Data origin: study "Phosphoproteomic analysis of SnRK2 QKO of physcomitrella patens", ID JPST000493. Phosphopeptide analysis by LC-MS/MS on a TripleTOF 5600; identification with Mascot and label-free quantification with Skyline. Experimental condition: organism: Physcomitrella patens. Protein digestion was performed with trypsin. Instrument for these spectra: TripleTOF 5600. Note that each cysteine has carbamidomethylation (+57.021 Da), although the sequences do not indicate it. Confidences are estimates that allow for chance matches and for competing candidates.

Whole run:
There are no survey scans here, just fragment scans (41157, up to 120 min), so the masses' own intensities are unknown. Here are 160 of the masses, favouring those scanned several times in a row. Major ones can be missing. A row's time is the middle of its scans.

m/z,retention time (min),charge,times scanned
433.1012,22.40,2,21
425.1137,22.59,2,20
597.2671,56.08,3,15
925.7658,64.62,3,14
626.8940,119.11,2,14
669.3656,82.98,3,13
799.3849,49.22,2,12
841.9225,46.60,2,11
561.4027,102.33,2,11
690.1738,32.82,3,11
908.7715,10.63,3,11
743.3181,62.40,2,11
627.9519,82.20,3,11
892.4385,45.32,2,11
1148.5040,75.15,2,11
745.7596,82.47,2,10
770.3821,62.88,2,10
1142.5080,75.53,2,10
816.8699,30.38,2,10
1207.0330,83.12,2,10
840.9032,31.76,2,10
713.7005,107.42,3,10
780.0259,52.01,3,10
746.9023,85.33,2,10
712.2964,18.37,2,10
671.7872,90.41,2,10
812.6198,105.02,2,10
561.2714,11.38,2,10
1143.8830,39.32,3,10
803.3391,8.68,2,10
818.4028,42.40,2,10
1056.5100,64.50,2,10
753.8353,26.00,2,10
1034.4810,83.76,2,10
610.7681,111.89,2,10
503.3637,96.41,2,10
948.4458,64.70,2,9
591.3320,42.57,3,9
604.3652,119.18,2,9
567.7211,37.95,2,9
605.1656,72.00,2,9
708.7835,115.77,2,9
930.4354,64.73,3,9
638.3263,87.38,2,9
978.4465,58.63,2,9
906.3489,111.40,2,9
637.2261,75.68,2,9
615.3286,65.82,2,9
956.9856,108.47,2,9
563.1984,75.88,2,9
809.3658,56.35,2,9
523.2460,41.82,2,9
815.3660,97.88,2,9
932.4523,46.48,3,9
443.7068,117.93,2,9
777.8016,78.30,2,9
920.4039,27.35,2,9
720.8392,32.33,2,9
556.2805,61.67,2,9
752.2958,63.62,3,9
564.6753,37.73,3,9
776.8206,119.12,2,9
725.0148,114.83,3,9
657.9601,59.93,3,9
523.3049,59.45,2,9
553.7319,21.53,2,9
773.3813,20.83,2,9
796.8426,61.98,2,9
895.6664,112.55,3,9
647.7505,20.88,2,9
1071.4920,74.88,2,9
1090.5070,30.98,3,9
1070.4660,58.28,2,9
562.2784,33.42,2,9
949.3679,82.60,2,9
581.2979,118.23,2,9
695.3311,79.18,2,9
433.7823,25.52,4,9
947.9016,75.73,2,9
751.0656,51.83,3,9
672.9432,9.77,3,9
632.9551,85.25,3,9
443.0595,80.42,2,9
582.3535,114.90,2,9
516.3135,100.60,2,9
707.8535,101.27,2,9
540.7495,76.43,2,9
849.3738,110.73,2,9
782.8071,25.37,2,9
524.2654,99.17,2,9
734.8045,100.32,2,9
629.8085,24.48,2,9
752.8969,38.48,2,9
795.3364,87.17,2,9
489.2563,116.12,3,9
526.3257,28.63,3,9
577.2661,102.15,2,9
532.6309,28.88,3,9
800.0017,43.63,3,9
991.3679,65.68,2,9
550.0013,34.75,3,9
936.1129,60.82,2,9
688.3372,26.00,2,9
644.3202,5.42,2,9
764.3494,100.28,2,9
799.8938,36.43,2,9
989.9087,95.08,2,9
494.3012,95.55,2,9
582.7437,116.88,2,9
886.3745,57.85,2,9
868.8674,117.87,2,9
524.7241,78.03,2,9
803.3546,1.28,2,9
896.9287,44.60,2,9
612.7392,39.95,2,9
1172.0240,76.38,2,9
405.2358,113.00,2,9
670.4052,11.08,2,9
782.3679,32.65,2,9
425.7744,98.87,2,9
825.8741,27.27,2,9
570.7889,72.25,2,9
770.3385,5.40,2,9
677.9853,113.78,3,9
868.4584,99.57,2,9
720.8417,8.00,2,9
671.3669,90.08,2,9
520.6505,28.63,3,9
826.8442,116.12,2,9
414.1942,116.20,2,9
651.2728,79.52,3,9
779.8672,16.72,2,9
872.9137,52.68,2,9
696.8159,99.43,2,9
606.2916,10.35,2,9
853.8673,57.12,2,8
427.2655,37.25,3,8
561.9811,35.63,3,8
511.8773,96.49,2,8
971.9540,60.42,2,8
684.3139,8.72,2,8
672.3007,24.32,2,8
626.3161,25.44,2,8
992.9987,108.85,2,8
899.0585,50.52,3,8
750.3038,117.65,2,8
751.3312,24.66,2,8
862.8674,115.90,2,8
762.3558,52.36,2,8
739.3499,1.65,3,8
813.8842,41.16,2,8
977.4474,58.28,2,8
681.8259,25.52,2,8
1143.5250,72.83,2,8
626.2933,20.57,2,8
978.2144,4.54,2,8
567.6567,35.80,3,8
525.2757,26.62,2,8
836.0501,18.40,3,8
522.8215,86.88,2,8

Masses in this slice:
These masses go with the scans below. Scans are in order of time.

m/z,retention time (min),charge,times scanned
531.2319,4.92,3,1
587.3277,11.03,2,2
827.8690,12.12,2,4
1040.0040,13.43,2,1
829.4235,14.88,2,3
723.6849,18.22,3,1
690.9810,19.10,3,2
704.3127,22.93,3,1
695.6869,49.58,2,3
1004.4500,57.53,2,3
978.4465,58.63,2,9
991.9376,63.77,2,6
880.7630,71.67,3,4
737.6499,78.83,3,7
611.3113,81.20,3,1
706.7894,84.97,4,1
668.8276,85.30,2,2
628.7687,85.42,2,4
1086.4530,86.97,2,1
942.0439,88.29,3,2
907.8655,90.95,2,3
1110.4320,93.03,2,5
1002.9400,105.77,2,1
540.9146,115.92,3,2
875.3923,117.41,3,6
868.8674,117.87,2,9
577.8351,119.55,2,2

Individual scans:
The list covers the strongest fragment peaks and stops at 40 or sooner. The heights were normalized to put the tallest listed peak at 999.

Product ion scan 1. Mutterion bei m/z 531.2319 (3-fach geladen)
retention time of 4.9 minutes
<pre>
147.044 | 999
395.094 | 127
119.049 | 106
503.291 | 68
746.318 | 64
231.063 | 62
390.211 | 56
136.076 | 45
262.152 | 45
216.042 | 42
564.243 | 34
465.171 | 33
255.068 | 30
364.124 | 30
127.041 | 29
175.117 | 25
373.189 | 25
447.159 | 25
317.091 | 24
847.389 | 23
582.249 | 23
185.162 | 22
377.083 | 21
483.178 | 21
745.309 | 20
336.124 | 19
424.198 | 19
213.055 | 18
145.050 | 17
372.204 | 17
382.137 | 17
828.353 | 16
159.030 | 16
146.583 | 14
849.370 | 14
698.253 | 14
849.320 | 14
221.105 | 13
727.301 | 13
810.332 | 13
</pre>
Peak annotations: 503.291 y(4) | 746.318 y(5) | 390.211 y(3) | 136.076 immonium Y | 262.152 y(2) | 216.042 immonium Y(ph) | 564.243 b(5)-18 | 465.171 b(4)-18 | 364.124 b(3)-18 | 175.117 y(1) | 373.189 y(3)-17 | 582.249 b(5) | 483.178 b(4) | 745.309 b(6) | 372.204 y(3)-18 | 382.137 b(3) | 828.353 b(7)-18 | 727.301 b(6)-18
Ranking:
* EDHTVYTY[Phospho]IQSR | 95%
* EDHTVYT[Phospho]YIQSR | 5%
Localization is not certain.

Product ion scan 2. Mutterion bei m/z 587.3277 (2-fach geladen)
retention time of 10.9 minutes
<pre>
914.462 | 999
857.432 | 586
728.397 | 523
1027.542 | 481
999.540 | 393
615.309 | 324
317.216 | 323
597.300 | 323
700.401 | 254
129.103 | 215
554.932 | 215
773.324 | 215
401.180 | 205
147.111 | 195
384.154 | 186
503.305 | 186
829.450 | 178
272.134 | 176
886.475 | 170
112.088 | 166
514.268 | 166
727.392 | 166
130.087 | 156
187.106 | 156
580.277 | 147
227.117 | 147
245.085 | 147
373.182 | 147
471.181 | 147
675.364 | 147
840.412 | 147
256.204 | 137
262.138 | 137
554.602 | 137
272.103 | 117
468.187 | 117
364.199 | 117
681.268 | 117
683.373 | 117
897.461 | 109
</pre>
Peak annotations: 914.462 b(8) | 857.432 b(7) | 728.397 b(6) | 1027.542 b(9) | 999.540 y(9)-18 | 615.309 b(5) | 317.216 y(3) | 597.300 b(5)-18 | 700.401 a(6) | 129.103 y(1)-18 | 401.180 b(3) | 147.111 y(1) | 384.154 b(3)-17 | 272.134 b(2) | 112.088 immonium R-17 | 514.268 b(4) | 130.087 y(1)-17 | 373.182 a(3) | 840.412 b(7)-17
Ranking:
* RDELTLEGIK | 99%

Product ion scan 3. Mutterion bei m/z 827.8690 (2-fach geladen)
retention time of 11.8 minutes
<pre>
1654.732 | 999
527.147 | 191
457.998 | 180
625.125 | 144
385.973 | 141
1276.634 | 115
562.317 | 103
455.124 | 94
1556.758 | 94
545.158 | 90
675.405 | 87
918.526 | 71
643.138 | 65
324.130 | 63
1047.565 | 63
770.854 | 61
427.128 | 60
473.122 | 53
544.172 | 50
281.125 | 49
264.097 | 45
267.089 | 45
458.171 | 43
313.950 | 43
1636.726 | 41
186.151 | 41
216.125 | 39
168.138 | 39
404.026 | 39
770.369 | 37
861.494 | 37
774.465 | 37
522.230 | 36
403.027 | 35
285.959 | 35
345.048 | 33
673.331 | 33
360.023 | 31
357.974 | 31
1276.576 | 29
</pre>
Peak annotations: 1654.732 precursor | 1276.634 y(14) | 562.317 y(6) | 675.405 y(7) | 918.526 y(10) | 1047.565 y(11) | 770.854 y(16)^2 | 281.125 b(3)-98 | 861.494 y(9) | 774.465 y(8) | 673.331 y(15)-98^2
Ranking:
* NPS[Phospho]GGDEGSVLGSGTLK | 99%

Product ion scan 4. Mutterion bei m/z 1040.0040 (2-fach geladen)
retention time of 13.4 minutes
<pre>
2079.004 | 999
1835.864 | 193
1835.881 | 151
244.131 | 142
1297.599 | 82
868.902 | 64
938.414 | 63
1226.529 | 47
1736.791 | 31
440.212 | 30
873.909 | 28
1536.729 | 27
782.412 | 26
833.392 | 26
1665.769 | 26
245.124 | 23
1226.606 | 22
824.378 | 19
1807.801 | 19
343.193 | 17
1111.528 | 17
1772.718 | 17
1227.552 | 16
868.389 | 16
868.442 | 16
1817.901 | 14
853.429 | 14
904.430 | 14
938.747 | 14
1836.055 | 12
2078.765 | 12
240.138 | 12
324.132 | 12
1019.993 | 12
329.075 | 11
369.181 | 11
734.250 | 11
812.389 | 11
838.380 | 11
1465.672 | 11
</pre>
Peak annotations: 2079.004 precursor | 1835.881 b(19) | 244.131 y(3) | 1297.599 b(13) | 868.902 b(18)^2 | 1736.791 b(18) | 440.212 int(PAAEA) | 1536.729 b(16) | 782.412 y(9) | 833.392 b(17)^2 | 1665.769 b(17) | 824.378 b(17)-18^2 | 343.193 y(4) | 1111.528 b(11) | 1817.901 b(19)-18 | 853.429 y(10) | 1465.672 b(15)
Ranking:
* IDRPVGDDTAADAPAAEAVPGA | 90%

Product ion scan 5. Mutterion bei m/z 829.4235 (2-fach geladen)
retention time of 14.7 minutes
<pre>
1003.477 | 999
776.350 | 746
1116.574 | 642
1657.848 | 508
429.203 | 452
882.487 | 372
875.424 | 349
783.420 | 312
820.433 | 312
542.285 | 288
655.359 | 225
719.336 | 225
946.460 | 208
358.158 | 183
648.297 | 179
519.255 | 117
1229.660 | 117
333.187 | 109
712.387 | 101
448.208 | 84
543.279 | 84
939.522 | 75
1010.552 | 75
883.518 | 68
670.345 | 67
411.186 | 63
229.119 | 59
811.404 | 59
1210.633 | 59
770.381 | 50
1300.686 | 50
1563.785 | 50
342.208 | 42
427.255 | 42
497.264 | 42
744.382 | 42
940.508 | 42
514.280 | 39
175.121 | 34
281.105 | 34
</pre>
Peak annotations: 1003.477 y(11) | 776.350 y(8) | 1116.574 y(12) | 1657.848 precursor | 429.203 b(4) | 882.487 b(9) | 875.424 y(9) | 783.420 b(8) | 820.433 precursor-18^2 | 542.285 b(5) | 655.359 b(6) | 719.336 y(7) | 946.460 y(10) | 358.158 b(3) | 648.297 y(6) | 519.255 y(5) | 1229.660 y(13) | 333.187 y(3) | 712.387 b(7) | 448.208 y(4) | 939.522 b(10) | 1010.552 b(11) | 411.186 b(4)-18 | 229.119 b(2) | 1210.633 b(13) | 1300.686 y(14) | 427.255 int(IEAI) | 175.121 y(1)
Ranking:
* DIEAILGAVGAEADASR | 99%

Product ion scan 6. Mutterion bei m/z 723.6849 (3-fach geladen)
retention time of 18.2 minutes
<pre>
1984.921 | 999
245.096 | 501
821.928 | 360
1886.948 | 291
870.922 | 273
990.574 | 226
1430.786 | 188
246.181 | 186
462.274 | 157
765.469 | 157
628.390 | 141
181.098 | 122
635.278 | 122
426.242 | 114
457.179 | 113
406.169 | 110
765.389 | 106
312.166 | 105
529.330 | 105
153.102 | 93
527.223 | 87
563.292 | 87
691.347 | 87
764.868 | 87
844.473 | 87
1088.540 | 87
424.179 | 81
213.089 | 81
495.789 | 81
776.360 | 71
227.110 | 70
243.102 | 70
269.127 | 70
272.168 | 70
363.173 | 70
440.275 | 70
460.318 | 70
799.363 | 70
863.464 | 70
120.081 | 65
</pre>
Peak annotations: 1984.921 y(18) | 245.096 int(PM[Oxidation]) | 821.928 y(16)-98^2 | 1886.948 y(18)-98 | 870.922 y(16)^2 | 990.574 y(9)-98 | 1430.786 y(14)-98 | 246.181 y(2) | 462.274 b(5)-64 | 765.469 y(7)-98 | 628.390 y(6)-98 | 457.179 int(PM[Oxidation]PD) | 529.330 y(5)-98 | 764.868 y(14)^2 | 1088.540 y(9) | 213.089 int(PD) | 495.789 y(9)-98^2 | 269.127 int(PNG) | 460.318 y(4)
Ranking:
* LAPM[Oxidation]PDPNGATPQHVS[Phospho]TIVK | 80%
* LAPM[Oxidation]PDPNGATPQHVST[Phospho]IVK | 5%
Localization is not certain.

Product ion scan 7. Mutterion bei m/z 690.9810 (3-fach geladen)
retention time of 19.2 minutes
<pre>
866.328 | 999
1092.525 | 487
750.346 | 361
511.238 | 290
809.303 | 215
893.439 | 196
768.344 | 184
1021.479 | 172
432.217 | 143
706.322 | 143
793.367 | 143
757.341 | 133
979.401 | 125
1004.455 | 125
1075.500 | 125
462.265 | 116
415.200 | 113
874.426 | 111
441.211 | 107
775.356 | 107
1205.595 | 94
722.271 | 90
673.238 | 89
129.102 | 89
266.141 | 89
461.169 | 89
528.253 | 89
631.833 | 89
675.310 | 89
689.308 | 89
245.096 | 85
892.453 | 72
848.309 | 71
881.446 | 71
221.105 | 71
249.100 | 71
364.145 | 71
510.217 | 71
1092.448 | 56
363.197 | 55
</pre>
Peak annotations: 866.328 y(8) | 1092.525 b(10) | 511.238 b(9)^2 | 809.303 y(7) | 768.344 y(8)-98 | 1021.479 b(9) | 706.322 b(6) | 793.367 b(7) | 979.401 y(9) | 1004.455 b(9)-17 | 1075.500 b(10)-17 | 874.426 b(8)-18 | 775.356 b(7)-18 | 1205.595 b(11) | 722.271 y(6) | 129.102 y(1)-18 | 689.308 b(6)-17 | 245.096 int(PM[Oxidation]) | 848.309 y(8)-18 | 881.446 y(9)-98 | 249.100 b(2)-17 | 510.217 b(4) | 363.197 y(3)-98
Ranking:
* QHPM[Oxidation]PVSVEAIGSSSSS[Phospho]FK | 60%
* QHPM[Oxidation]PVSVEAIGSSSS[Phospho]SFK | 15%
* QHPM[Oxidation]PVSVEAIGSSS[Phospho]SSFK | 10%
* QHPM[Oxidation]PVSVEAIGSS[Phospho]SSSFK | 10%
Localization is not certain.

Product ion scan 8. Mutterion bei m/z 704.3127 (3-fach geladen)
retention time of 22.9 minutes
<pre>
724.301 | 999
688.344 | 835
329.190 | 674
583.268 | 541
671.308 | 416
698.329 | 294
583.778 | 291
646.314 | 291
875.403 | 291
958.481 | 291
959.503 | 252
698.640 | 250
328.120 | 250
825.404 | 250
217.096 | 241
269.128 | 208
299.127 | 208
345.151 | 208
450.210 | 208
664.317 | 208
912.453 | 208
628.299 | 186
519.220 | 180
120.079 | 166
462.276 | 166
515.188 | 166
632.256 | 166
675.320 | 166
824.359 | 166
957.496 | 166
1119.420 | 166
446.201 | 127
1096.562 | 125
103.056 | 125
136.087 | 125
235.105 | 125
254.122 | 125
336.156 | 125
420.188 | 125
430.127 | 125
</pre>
Peak annotations: 724.301 y(13)^2 | 688.344 y(6) | 329.190 y(3) | 583.268 y(11)-98^2 | 671.308 y(6)-17 | 646.314 b(6)-18 | 698.640 precursor-17^3 | 825.404 y(7) | 217.096 b(2)-18 | 345.151 b(3)-18 | 120.079 immonium F | 632.256 y(11)^2 | 675.320 y(13)-98^2 | 824.359 y(15)^2 | 446.201 b(4)-18 | 235.105 b(2) | 336.156 y(6)-17^2
Ranking:
* FSQTSLPSS[Phospho]PSSHPFDGPR | 60%
* FSQTSLPSSPS[Phospho]SHPFDGPR | 15%
* FSQTSLPSSPSS[Phospho]HPFDGPR | 10%
Localization is not certain.

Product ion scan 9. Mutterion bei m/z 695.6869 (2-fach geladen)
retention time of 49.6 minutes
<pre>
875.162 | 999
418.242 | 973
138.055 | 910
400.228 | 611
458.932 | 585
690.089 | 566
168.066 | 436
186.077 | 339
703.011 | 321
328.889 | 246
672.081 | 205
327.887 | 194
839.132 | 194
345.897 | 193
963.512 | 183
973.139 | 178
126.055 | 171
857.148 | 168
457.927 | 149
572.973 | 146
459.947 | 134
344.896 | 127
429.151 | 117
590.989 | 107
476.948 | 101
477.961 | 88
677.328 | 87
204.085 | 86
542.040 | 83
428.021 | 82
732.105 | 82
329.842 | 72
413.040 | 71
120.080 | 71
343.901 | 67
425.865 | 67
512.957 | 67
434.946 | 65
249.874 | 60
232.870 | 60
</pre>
Peak annotations: none made
Ranking: no reliable match

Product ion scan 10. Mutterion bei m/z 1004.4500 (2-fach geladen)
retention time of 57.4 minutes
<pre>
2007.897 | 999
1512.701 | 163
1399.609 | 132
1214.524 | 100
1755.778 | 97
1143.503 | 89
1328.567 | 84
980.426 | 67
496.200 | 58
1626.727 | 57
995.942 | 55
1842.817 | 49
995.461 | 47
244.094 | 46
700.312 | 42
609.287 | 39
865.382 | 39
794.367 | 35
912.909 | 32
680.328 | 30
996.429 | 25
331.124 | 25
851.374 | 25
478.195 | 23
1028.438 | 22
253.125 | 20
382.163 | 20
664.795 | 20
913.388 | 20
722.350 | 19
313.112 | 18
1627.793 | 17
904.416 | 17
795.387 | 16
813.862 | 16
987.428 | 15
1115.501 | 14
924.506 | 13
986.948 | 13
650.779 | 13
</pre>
Peak annotations: 2007.897 precursor | 1512.701 b(13) | 1399.609 b(12) | 1214.524 b(10) | 1755.778 b(15) | 1143.503 b(9) | 1328.567 b(11) | 980.426 b(8) | 496.200 y(4) | 1626.727 b(14) | 995.942 precursor-17^2 | 1842.817 b(16) | 995.461 precursor-18^2 | 244.094 int(NE) | 700.312 b(12)^2 | 609.287 y(5) | 794.367 y(7) | 912.909 b(16)-18^2 | 680.328 y(6) | 331.124 int(NES) | 851.374 b(7) | 478.195 y(4)-18 | 382.163 y(3) | 664.795 b(11)^2 | 913.388 b(16)-17^2 | 722.350 b(6) | 313.112 int(NES-18) | 813.862 b(14)^2 | 1115.501 a(9)
Ranking:
* VEEINHEEYANALNESF | 99%

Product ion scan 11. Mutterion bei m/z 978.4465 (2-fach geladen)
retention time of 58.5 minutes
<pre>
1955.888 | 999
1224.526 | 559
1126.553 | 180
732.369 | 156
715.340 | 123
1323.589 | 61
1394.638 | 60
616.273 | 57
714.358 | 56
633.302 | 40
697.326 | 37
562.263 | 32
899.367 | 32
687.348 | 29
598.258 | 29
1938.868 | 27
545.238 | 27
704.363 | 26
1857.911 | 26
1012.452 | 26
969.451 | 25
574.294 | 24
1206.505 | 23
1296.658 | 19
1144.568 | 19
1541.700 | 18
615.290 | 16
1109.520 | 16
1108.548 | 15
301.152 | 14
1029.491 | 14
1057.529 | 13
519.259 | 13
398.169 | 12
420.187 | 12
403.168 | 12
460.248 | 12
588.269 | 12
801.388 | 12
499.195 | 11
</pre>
Peak annotations: 1955.888 precursor | 1224.526 y(12) | 1126.553 b(12)-18 | 732.369 b(8) | 715.340 b(8)-17 | 1323.589 y(13) | 1394.638 y(14) | 616.273 b(7)-17 | 714.358 b(8)-18 | 633.302 b(7) | 562.263 b(6) | 899.367 y(9) | 545.238 b(6)-17 | 1012.452 y(10) | 969.451 precursor-18^2 | 574.294 y(6) | 1206.505 y(12)-18 | 1296.658 y(14)-98 | 1144.568 b(12) | 1541.700 y(15) | 615.290 b(7)-18 | 301.152 b(4) | 1029.491 y(11)-98 | 1057.529 b(11) | 398.169 b(5)-17 | 420.187 int(SNFA) | 460.248 y(5) | 801.388 y(9)-98
Ranking:
* GGVSNFAVPDLSGT[Phospho]NGQGAK | 99%

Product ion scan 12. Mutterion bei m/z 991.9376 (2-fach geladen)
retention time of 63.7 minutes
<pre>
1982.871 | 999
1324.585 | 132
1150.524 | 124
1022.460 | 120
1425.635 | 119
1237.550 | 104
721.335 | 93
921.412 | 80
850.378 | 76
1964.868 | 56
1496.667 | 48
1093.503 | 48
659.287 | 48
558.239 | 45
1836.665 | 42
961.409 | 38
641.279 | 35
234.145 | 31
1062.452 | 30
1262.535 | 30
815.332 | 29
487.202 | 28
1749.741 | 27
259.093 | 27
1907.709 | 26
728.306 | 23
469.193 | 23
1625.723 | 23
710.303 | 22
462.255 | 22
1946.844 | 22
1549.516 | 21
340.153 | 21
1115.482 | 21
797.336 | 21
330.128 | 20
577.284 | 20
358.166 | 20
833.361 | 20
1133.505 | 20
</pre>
Peak annotations: 1982.871 precursor | 1324.585 y(14) | 1150.524 y(12) | 1022.460 y(10) | 1425.635 y(15) | 1237.550 y(13) | 721.335 y(7) | 921.412 y(9) | 850.378 y(8) | 1496.667 y(16) | 1093.503 y(11) | 659.287 b(6) | 558.239 b(5) | 961.409 b(10) | 641.279 b(6)-18 | 234.145 y(2) | 1062.452 b(11) | 1262.535 b(13) | 815.332 b(8)-18 | 487.202 b(4) | 1749.741 b(18) | 259.093 int(EE) | 728.306 b(7)-18 | 469.193 b(4)-18 | 1625.723 y(17) | 462.255 y(4) | 340.153 b(3)-18 | 1115.482 b(12)-18 | 330.128 int(EEA) | 577.284 y(5) | 358.166 b(3) | 833.361 b(8) | 1133.505 b(12)
Ranking:
* EVEEATSSGATAEGSDEVSK | 99%

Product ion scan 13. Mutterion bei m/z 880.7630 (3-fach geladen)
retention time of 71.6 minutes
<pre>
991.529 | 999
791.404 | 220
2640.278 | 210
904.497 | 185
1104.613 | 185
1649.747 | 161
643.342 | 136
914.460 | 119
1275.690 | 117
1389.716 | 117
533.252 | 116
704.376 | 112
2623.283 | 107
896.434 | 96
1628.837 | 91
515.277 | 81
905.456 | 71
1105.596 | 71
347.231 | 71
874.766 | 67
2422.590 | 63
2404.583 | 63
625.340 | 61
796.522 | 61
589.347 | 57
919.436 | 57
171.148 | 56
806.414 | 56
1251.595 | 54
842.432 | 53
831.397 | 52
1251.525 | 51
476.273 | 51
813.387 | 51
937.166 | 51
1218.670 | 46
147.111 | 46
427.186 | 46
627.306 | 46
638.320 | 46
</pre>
Peak annotations: 991.529 y(9) | 791.404 y(7) | 2640.278 precursor | 904.497 y(8) | 1104.613 y(10) | 1649.747 b(16) | 643.342 b(6) | 914.460 b(9)-98 | 1275.690 y(12) | 1389.716 y(13) | 704.376 y(6) | 896.434 y(17)-18^2 | 1628.837 y(16) | 515.277 b(5) | 347.231 y(3) | 874.766 precursor-18^3 | 625.340 b(6)-18 | 589.347 y(5) | 171.148 a(2) | 806.414 y(16)-17^2 | 476.273 y(4) | 1218.670 y(11) | 147.111 y(1)
Ranking:
* VVSQTQTST[Phospho]PAANGNISLSDLETVK | 50%
* VVSQTQTS[Phospho]TPAANGNISLSDLETVK | 35%
* VVSQTQT[Phospho]STPAANGNISLSDLETVK | 10%
Localization is not certain.

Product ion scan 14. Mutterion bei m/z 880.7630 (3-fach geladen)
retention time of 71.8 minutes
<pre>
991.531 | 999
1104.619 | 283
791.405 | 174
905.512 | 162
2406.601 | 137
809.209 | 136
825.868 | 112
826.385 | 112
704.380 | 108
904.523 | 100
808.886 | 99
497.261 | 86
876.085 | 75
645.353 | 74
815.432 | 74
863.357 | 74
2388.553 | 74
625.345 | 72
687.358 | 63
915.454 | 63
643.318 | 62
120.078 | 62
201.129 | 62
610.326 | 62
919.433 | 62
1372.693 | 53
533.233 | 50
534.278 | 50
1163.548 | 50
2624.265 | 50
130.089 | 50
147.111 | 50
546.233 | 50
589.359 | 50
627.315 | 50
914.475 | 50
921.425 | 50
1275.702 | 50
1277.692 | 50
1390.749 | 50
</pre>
Peak annotations: 991.531 y(9) | 1104.619 y(10) | 791.405 y(7) | 704.380 y(6) | 687.358 y(6)-17 | 1372.693 y(13)-17 | 147.111 y(1) | 589.359 y(5) | 914.475 b(9)-98 | 1275.702 y(12)
Ranking:
* VVSQTQTST[Phospho]PAANGNISLSDLETVK | 40%
* VVSQTQTS[Phospho]TPAANGNISLSDLETVK | 20%
* VVS[Phospho]QTQTSTPAANGNISLSDLETVK | 15%
* VVSQT[Phospho]QTSTPAANGNISLSDLETVK | 10%
Localization is not certain.

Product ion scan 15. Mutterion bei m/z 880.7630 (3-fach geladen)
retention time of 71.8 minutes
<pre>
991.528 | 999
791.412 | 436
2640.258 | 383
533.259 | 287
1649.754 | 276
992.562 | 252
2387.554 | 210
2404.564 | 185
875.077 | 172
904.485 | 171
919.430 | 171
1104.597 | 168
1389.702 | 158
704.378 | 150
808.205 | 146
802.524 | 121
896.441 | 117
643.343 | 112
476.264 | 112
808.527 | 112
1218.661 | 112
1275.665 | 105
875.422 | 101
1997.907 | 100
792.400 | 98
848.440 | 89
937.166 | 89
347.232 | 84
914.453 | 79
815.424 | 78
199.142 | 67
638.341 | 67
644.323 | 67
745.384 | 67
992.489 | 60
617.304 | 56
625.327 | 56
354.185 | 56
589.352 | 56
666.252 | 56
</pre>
Peak annotations: 991.528 y(9) | 791.412 y(7) | 2640.258 precursor | 1649.754 b(16) | 875.077 precursor-17^3 | 904.485 y(8) | 1104.597 y(10) | 1389.702 y(13) | 704.378 y(6) | 896.441 y(17)-18^2 | 643.343 b(6) | 476.264 y(4) | 1218.661 y(11) | 1275.665 y(12) | 1997.907 y(19) | 347.232 y(3) | 914.453 b(9)-98 | 199.142 b(2) | 638.341 y(12)^2 | 625.327 b(6)-18 | 589.352 y(5)
Ranking:
* VVSQTQTST[Phospho]PAANGNISLSDLETVK | 55%
* VVSQTQTS[Phospho]TPAANGNISLSDLETVK | 25%
* VVSQTQT[Phospho]STPAANGNISLSDLETVK | 5%
Localization is not certain.

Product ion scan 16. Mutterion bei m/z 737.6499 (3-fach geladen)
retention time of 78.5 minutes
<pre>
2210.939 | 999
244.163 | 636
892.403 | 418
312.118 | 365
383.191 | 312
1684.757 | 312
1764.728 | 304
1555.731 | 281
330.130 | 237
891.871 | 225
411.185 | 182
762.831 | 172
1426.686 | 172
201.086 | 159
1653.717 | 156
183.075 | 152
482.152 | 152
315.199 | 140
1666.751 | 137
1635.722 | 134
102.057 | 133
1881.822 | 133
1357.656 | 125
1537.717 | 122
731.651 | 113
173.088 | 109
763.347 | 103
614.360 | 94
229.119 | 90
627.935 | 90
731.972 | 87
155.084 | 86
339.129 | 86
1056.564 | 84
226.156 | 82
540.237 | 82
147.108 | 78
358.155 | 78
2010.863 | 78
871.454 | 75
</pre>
Peak annotations: 2210.939 precursor | 244.163 y(2) | 892.403 y(17)-98^2 | 312.118 b(3)-18 | 1684.757 y(16)-98 | 1764.728 y(16)-18 | 1555.731 y(15)-98 | 330.130 b(3) | 891.871 y(16)^2 | 411.185 b(4)-18 | 762.831 y(14)^2 | 1426.686 y(14)-98 | 201.086 b(2) | 1653.717 y(15) | 183.075 b(2)-18 | 315.199 y(3) | 1635.722 y(15)-18 | 102.057 a(1) | 1881.822 y(17) | 1357.656 y(13) | 731.651 precursor-18^3 | 614.360 y(6) | 229.119 int(EV) | 731.972 precursor-17^3 | 1056.564 y(10) | 226.156 y(2)-18 | 540.237 b(5)-18 | 2010.863 y(18)
Ranking:
* EAEVEES[Phospho]GDEGQKEEVAAPK | 99%

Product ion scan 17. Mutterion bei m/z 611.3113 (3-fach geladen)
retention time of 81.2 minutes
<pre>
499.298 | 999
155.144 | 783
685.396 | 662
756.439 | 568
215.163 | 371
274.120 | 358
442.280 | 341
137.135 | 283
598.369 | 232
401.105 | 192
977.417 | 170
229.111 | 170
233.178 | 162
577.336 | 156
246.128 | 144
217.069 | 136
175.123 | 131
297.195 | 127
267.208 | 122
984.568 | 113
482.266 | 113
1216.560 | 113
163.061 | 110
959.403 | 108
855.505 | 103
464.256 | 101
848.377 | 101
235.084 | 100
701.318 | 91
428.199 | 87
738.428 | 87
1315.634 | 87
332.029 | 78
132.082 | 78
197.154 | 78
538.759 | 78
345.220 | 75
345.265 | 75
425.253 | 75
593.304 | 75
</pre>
Peak annotations: 499.298 y(5) | 685.396 y(7) | 756.439 y(8) | 274.120 b(2) | 442.280 y(4) | 598.369 y(6) | 977.417 b(9) | 246.128 a(2) | 482.266 y(5)-17 | 1216.560 b(12)-18 | 959.403 b(9)-18 | 855.505 y(9) | 848.377 b(8) | 701.318 b(7)-18 | 428.199 b(4)-18 | 738.428 y(8)-18 | 1315.634 b(13)-18 | 345.220 y(3) | 425.253 y(4)-17
Ranking:
* SWATSSVEEVASVGPGIR | 99%

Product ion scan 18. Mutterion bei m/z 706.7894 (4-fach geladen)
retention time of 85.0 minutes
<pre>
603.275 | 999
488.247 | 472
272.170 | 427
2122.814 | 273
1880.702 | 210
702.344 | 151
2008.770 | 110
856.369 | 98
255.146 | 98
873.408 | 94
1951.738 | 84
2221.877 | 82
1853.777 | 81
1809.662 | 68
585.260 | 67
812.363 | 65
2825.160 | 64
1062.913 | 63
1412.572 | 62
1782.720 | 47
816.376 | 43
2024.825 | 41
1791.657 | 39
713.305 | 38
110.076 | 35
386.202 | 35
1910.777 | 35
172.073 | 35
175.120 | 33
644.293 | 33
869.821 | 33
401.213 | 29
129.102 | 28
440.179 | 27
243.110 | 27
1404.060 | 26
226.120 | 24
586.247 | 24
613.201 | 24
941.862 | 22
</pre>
Peak annotations: 603.275 y(5) | 488.247 y(4) | 272.170 y(2) | 2122.814 b(19) | 1880.702 b(16) | 702.344 y(6) | 2008.770 b(18) | 856.369 y(8)-17 | 255.146 y(2)-17 | 873.408 y(8) | 1951.738 b(17) | 2221.877 b(20) | 1853.777 b(17)-98 | 1809.662 b(15) | 585.260 y(5)-18 | 1412.572 precursor^2 | 1782.720 b(16)-98 | 816.376 y(7) | 2024.825 b(19)-98 | 1791.657 b(15)-18 | 713.305 b(6)-98 | 386.202 b(3) | 1910.777 b(18)-98 | 172.073 int(GN) | 175.120 y(1) | 644.293 b(5) | 869.821 b(14)^2 | 401.213 y(3) | 243.110 int(AGN) | 586.247 y(5)-17
Ranking:
* KQEEES[Phospho]VCEGEHESAAAGNVDSEPR | 75%
* KQEEESVCEGEHES[Phospho]AAAGNVDSEPR | 25%
Localization is not certain.

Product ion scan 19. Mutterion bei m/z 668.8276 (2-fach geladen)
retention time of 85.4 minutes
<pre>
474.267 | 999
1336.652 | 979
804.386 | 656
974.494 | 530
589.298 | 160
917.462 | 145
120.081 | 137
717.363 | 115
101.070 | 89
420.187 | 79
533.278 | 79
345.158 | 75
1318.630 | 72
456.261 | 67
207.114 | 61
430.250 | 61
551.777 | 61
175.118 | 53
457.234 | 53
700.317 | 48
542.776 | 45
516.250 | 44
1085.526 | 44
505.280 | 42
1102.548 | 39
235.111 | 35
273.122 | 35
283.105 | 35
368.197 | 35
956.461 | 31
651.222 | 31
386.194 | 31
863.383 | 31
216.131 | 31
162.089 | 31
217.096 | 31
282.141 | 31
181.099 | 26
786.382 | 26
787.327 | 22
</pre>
Peak annotations: 474.267 y(4) | 1336.652 precursor | 804.386 y(7) | 974.494 y(9) | 589.298 y(5) | 917.462 y(8) | 120.081 immonium F | 717.363 y(6) | 101.070 immonium Q | 420.187 b(4) | 533.278 b(5) | 345.158 b(3)-18 | 456.261 y(4)-18 | 207.114 a(2) | 551.777 y(10)^2 | 175.118 y(1) | 457.234 y(4)-17 | 700.317 y(6)-17 | 542.776 y(10)-18^2 | 516.250 b(5)-17 | 1085.526 y(10)-17 | 505.280 a(5) | 1102.548 y(10) | 235.111 b(2) | 956.461 y(9)-18 | 863.383 b(8) | 217.096 b(2)-18 | 786.382 y(7)-18
Ranking:
* FSQGLSQDPTTR | 99%

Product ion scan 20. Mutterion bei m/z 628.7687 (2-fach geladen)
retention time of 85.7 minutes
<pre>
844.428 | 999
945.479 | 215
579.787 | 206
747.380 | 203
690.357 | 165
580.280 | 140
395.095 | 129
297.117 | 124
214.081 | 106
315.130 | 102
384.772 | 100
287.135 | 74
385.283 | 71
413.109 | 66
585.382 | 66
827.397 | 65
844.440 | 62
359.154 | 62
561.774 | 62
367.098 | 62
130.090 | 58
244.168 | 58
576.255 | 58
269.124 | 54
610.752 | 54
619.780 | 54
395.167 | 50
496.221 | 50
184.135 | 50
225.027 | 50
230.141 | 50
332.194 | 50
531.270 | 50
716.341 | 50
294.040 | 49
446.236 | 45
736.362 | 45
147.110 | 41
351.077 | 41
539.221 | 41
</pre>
Peak annotations: 844.428 y(8) | 945.479 y(9) | 579.787 precursor-98^2 | 747.380 y(7) | 690.357 y(6) | 395.095 b(4)-18 | 214.081 b(3)-98 | 315.130 b(4)-98 | 413.109 b(4) | 225.027 b(2) | 332.194 y(3) | 446.236 y(4)
Ranking:
* S[Phospho]GSTPGPFNGQK | 85%
* SGS[Phospho]TPGPFNGQK | 15%
Localization is not certain.

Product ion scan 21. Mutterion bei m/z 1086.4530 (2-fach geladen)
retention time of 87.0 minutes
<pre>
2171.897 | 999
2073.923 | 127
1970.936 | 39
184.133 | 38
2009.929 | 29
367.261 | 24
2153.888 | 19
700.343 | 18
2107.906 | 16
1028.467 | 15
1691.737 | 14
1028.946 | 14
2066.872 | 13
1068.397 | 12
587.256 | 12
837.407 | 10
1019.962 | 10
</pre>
Peak annotations: 2171.897 precursor | 700.343 b(7) | 2066.872 b(18) | 587.256 b(6) | 837.407 b(8)
Ranking:
* HGGTAYIHQDGS[Phospho]EHVM[Oxidation]HLS | 35%
* HGGTAYIHQDGSEHVM[Oxidation]HLS[Phospho] | 20%
Localization is not certain.

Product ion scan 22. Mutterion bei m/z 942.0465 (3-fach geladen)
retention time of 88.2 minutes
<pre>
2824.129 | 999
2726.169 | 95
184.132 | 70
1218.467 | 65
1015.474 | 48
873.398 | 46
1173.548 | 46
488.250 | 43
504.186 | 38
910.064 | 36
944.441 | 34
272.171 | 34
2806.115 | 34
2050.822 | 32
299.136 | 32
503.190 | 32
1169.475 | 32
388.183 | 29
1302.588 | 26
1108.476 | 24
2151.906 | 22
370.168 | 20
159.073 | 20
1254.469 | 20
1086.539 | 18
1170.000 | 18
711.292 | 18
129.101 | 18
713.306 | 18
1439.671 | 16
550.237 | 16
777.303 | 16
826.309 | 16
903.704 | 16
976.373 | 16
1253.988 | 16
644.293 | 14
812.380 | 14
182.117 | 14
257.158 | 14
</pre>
Peak annotations: 2824.129 precursor | 1015.474 y(10) | 873.398 y(8) | 1173.548 y(12) | 488.250 y(4) | 944.441 y(9) | 272.171 y(2) | 1302.588 y(13) | 713.306 b(6)-98 | 1439.671 y(14) | 777.303 b(13)-98^2 | 826.309 b(13)^2 | 976.373 b(17)^2 | 644.293 b(5) | 812.380 b(7)-98 | 257.158 b(2)
Ranking:
* KQEEES[Phospho]VCEGEHESAAAGNVDSEPR | 99%

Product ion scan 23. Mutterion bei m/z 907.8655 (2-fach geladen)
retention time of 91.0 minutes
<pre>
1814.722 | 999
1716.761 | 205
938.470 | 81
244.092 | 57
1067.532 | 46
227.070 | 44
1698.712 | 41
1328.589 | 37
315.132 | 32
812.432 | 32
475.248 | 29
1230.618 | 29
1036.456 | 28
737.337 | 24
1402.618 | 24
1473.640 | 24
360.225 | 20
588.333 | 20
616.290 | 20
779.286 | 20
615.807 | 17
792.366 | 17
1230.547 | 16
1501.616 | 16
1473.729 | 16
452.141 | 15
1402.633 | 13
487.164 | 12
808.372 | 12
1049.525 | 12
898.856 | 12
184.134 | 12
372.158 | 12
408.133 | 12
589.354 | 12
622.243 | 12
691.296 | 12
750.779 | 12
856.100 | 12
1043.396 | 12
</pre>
Peak annotations: 1814.722 precursor | 938.470 y(9)-98 | 244.092 b(2) | 1067.532 y(10)-98 | 227.070 b(2)-17 | 315.132 b(3) | 812.432 y(7) | 475.248 y(4) | 1036.456 y(9) | 737.337 y(14)-98^2 | 1402.618 y(13)-98 | 1473.640 y(14)-98 | 360.225 y(3) | 588.333 y(5) | 779.286 b(7) | 898.856 precursor-18^2 | 372.158 b(4)
Ranking:
* DQAGDYEGS[Phospho]SHLDNVK | 90%
* DQAGDYEGSS[Phospho]HLDNVK | 10%
Localization is not certain.

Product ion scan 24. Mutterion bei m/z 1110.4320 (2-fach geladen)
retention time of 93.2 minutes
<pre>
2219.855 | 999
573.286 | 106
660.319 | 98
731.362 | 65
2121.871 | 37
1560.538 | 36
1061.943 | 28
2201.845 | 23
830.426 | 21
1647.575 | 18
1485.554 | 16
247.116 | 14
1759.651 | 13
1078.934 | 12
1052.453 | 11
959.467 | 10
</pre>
Peak annotations: 2219.855 precursor | 573.286 y(5) | 660.319 y(6) | 731.362 y(7) | 1560.538 b(15) | 830.426 y(8) | 1647.575 b(16) | 1485.554 y(13) | 959.467 y(9)
Ranking:
* M[Oxidation]VGSAGSES[Phospho]DDEEVASPEAEK | 75%
* M[Oxidation]VGSAGS[Phospho]ESDDEEVASPEAEK | 5%
* M[Oxidation]VGS[Phospho]AGSESDDEEVASPEAEK | 5%
Localization is not certain.

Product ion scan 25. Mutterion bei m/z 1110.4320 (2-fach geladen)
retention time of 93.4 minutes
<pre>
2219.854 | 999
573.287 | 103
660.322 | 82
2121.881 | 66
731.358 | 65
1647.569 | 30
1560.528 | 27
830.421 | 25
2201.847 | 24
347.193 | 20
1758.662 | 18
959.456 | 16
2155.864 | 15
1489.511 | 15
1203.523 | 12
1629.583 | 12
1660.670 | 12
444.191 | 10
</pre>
Peak annotations: 2219.854 precursor | 573.287 y(5) | 660.322 y(6) | 731.358 y(7) | 1647.569 b(16) | 1560.528 b(15) | 830.421 y(8) | 347.193 y(3) | 1758.662 y(16) | 959.456 y(9) | 1489.511 b(14) | 1203.523 y(11) | 1629.583 b(16)-18 | 1660.670 y(16)-98 | 444.191 b(5)-18
Ranking:
* M[Oxidation]VGSAGS[Phospho]ESDDEEVASPEAEK | 50%
* M[Oxidation]VGSAGSES[Phospho]DDEEVASPEAEK | 35%
Localization is not certain.

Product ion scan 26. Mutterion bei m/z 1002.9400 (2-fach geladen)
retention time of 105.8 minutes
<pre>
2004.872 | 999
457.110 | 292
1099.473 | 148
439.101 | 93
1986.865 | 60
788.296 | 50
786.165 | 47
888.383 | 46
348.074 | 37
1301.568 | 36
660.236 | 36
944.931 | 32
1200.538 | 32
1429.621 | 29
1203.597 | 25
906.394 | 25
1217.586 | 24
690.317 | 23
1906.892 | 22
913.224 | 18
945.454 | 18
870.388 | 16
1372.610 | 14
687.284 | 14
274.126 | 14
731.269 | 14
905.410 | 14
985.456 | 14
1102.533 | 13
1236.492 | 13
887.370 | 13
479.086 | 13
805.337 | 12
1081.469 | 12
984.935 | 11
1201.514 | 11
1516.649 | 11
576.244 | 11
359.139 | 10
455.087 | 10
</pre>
Peak annotations: 2004.872 precursor | 1099.473 y(11) | 788.296 y(8) | 888.383 b(9)-18 | 1301.568 y(13) | 660.236 y(6) | 1200.538 y(12) | 1429.621 y(15) | 1203.597 y(13)-98 | 906.394 b(9) | 1217.586 b(12) | 690.317 y(8)-98 | 1372.610 y(14) | 687.284 b(7)-17 | 274.126 b(2) | 731.269 y(7) | 985.456 b(10)-18 | 1102.533 y(12)-98 | 805.337 b(8) | 1081.469 y(11)-18 | 1516.649 y(16) | 576.244 b(5)
Ranking:
* LCTNSGATTPTLGASSS[Phospho]SGR | 25%
* LCTNSGATTPTLGASSSS[Phospho]GR | 25%
* LCTNSGATTPTLGASS[Phospho]SSGR | 25%
* LCTNSGATTPTLGAS[Phospho]SSSGR | 20%
Localization is not certain.

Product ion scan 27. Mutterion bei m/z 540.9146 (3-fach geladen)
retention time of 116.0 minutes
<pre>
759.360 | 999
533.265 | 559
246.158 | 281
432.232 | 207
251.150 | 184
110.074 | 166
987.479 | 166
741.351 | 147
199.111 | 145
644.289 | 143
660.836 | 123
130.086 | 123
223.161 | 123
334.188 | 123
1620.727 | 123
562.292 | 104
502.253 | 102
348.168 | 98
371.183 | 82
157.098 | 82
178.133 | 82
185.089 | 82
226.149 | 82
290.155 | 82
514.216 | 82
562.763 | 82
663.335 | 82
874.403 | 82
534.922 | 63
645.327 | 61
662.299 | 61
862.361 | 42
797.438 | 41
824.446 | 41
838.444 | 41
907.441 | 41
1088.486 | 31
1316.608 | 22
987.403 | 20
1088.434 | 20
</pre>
Peak annotations: 759.360 y(7) | 533.265 y(5) | 246.158 y(2) | 251.150 int(IH) | 987.479 y(9) | 741.351 y(7)-18 | 644.289 y(6)-18 | 660.836 y(12)-98^2 | 1620.727 precursor | 371.183 y(7)-18^2 | 185.089 b(2)-18 | 514.216 int(PETGE) | 562.763 y(10)^2 | 874.403 y(8) | 662.299 y(6) | 862.361 b(7) | 1088.486 b(9)
Ranking:
* TTT[Phospho]IHIDPETGEAR | 50%
* TT[Phospho]TIHIDPETGEAR | 25%
* T[Phospho]TTIHIDPETGEAR | 20%
Localization is not certain.

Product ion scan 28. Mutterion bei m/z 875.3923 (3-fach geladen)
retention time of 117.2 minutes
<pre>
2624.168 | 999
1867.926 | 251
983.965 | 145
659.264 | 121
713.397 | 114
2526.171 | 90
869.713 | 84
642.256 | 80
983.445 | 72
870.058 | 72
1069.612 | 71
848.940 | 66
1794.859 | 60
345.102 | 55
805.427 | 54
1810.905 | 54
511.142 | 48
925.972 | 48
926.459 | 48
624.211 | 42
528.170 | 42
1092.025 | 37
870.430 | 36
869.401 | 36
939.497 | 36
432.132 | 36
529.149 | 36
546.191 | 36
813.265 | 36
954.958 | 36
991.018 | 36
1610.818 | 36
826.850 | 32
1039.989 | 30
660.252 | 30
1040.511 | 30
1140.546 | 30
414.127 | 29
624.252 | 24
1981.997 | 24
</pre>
Peak annotations: 2624.168 precursor | 1867.926 y(17)-98 | 659.264 b(7) | 713.397 y(6) | 869.713 precursor-17^3 | 983.445 y(17)^2 | 1069.612 y(9) | 848.940 y(15)-98^2 | 1794.859 y(15) | 345.102 b(4) | 805.427 y(14)-98^2 | 1810.905 y(16)-98 | 528.170 b(6)-18 | 869.401 precursor-18^3 | 939.497 y(8)-17 | 432.132 b(5) | 529.149 b(6)-17 | 954.958 y(16)^2 | 991.018 y(18)-98^2 | 1039.989 y(18)^2 | 1140.546 y(20)^2 | 414.127 b(5)-18
Ranking:
* DGGDSNLGNSLS[Phospho]NEDLSRPSERPK | 55%
* DGGDSNLGNS[Phospho]LSNEDLSRPSERPK | 30%
Localization is not certain.

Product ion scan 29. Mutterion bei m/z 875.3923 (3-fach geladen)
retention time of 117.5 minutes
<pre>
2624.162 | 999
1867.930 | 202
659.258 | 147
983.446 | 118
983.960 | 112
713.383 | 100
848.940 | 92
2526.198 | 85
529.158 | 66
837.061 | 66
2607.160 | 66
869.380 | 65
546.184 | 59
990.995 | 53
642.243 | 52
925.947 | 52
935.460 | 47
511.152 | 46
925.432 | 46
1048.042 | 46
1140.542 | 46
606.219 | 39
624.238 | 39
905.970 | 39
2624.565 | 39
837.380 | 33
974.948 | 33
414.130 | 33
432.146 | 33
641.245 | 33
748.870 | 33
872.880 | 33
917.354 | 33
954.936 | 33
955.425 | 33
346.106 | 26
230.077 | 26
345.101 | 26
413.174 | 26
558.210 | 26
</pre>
Peak annotations: 1867.930 y(17)-98 | 659.258 b(7) | 983.446 y(17)^2 | 713.383 y(6) | 869.380 precursor-18^3 | 990.995 y(18)-98^2 | 641.245 b(7)-18 | 748.870 y(13)-98^2 | 917.354 b(10) | 954.936 y(16)^2 | 230.077 b(3) | 345.101 b(4)
Ranking:
* DGGDSNLGNSLS[Phospho]NEDLSRPSERPK | 50%
* DGGDSNLGNSLSNEDLS[Phospho]RPSERPK | 35%
Localization is not certain.

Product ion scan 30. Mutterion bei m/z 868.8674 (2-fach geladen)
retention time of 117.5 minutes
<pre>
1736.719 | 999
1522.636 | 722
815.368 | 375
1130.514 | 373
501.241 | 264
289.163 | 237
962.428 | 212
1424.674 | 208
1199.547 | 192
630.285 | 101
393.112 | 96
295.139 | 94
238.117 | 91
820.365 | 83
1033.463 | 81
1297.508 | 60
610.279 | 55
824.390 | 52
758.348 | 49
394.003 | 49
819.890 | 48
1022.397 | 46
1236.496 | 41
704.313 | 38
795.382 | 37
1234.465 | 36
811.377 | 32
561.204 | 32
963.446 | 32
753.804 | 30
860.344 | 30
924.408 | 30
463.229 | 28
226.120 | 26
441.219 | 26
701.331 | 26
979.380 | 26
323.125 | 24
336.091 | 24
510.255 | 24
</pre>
Peak annotations: 1522.636 y(14) | 815.368 y(8) | 1130.514 y(11) | 501.241 y(4) | 289.163 y(2) | 962.428 y(9) | 1424.674 y(14)-98 | 1199.547 y(12)-98 | 630.285 y(5) | 1033.463 y(10) | 1297.508 y(12) | 824.390 b(8)-98 | 758.348 y(7) | 819.890 precursor-98^2 | 1236.496 b(12) | 561.204 int(PQS[Phospho]PA) | 860.344 precursor-17^2 | 226.120 int(PQ) | 701.331 y(6) | 979.380 b(9)
Ranking:
* DVPQS[Phospho]PAFGGAEPDNR | 99%

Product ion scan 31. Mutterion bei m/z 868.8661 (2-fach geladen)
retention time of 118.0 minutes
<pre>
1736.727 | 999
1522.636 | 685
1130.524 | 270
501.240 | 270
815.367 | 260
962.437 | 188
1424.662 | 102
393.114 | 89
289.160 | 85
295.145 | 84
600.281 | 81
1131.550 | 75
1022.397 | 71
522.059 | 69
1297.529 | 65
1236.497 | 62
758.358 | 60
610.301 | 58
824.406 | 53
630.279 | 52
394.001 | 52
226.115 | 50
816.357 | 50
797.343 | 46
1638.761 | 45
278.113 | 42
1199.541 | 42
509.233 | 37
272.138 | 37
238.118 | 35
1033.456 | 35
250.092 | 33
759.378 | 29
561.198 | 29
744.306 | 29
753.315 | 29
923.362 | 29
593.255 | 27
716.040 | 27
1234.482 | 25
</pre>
Same precursor as scan 30. The peaks in common include scan 30's y(4), y(5), y(8), y(9), y(10), y(11), y(12) and y(14).
Peak annotations: 1736.727 precursor | 1522.636 y(14) | 1130.524 y(11) | 501.240 y(4) | 815.367 y(8) | 962.437 y(9) | 1424.662 y(14)-98 | 289.160 y(2) | 600.281 y(12)-98^2 | 1297.529 y(12) | 1236.497 b(12) | 824.406 b(8)-98 | 630.279 y(5) | 797.343 y(8)-18 | 1199.541 y(12)-98 | 509.233 b(5)-98 | 272.138 y(2)-17 | 1033.456 y(10) | 753.315 y(14)-17^2
Ranking:
* DVPQS[Phospho]PAFGGAEPDNR | 99%

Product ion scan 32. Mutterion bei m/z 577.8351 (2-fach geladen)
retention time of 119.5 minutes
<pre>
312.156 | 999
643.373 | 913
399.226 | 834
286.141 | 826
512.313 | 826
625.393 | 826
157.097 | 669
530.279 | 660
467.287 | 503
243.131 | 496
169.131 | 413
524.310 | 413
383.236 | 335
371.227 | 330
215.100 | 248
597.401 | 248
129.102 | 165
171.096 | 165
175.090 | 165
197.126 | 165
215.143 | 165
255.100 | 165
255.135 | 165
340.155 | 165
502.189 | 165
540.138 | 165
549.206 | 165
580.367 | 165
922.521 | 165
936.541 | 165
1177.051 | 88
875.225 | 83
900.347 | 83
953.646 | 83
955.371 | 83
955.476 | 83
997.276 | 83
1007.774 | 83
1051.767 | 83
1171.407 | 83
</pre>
Peak annotations: 312.156 int(PVD) | 643.373 y(6) | 399.226 b(4) | 286.141 b(3) | 512.313 b(5) | 625.393 b(6) | 157.097 b(2) | 530.279 y(5) | 371.227 a(4) | 597.401 a(6) | 129.102 a(2) | 936.541 b(9)
Ranking:
* GVELILPVDVT | 99%

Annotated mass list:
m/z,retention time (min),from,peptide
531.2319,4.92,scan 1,EDHTVYTY[Phospho]IQSR (site uncertain)
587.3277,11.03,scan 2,RDELTLEGIK
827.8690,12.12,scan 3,NPS[Phospho]GGDEGSVLGSGTLK
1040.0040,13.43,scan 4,IDRPVGDDTAADAPAAEAVPGA
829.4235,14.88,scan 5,DIEAILGAVGAEADASR
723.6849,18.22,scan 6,LAPM[Oxidation]PDPNGATPQHVS[Phospho]TIVK (site uncertain)
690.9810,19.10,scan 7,QHPM[Oxidation]PVSVEAIGSSSSS[Phospho]FK (site uncertain)
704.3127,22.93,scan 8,FSQTSLPSS[Phospho]PSSHPFDGPR (site uncertain)
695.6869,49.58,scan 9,unlabelled
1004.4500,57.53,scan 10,VEEINHEEYANALNESF
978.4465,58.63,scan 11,GGVSNFAVPDLSGT[Phospho]NGQGAK
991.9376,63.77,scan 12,EVEEATSSGATAEGSDEVSK
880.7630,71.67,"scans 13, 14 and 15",VVSQTQTST[Phospho]PAANGNISLSDLETVK (site uncertain)
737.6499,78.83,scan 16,EAEVEES[Phospho]GDEGQKEEVAAPK
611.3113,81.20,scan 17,SWATSSVEEVASVGPGIR
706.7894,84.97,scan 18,KQEEES[Phospho]VCEGEHESAAAGNVDSEPR (site uncertain)
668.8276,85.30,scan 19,FSQGLSQDPTTR
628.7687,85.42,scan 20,S[Phospho]GSTPGPFNGQK (site uncertain)
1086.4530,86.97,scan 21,HGGTAYIHQDGS[Phospho]EHVM[Oxidation]HLS (only a guess)
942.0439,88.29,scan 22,KQEEES[Phospho]VCEGEHESAAAGNVDSEPR
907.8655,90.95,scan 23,DQAGDYEGS[Phospho]SHLDNVK (site uncertain)
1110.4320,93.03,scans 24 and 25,M[Oxidation]VGSAGSES[Phospho]DDEEVASPEAEK (site uncertain)
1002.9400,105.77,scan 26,LCTNSGATTPTLGASSS[Phospho]SGR (site uncertain)
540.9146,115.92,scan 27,TTT[Phospho]IHIDPETGEAR (site uncertain)
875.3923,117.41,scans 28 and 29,DGGDSNLGNSLS[Phospho]NEDLSRPSERPK (site uncertain)
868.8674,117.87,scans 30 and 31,DVPQS[Phospho]PAFGGAEPDNR
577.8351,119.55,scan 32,GVELILPVDVT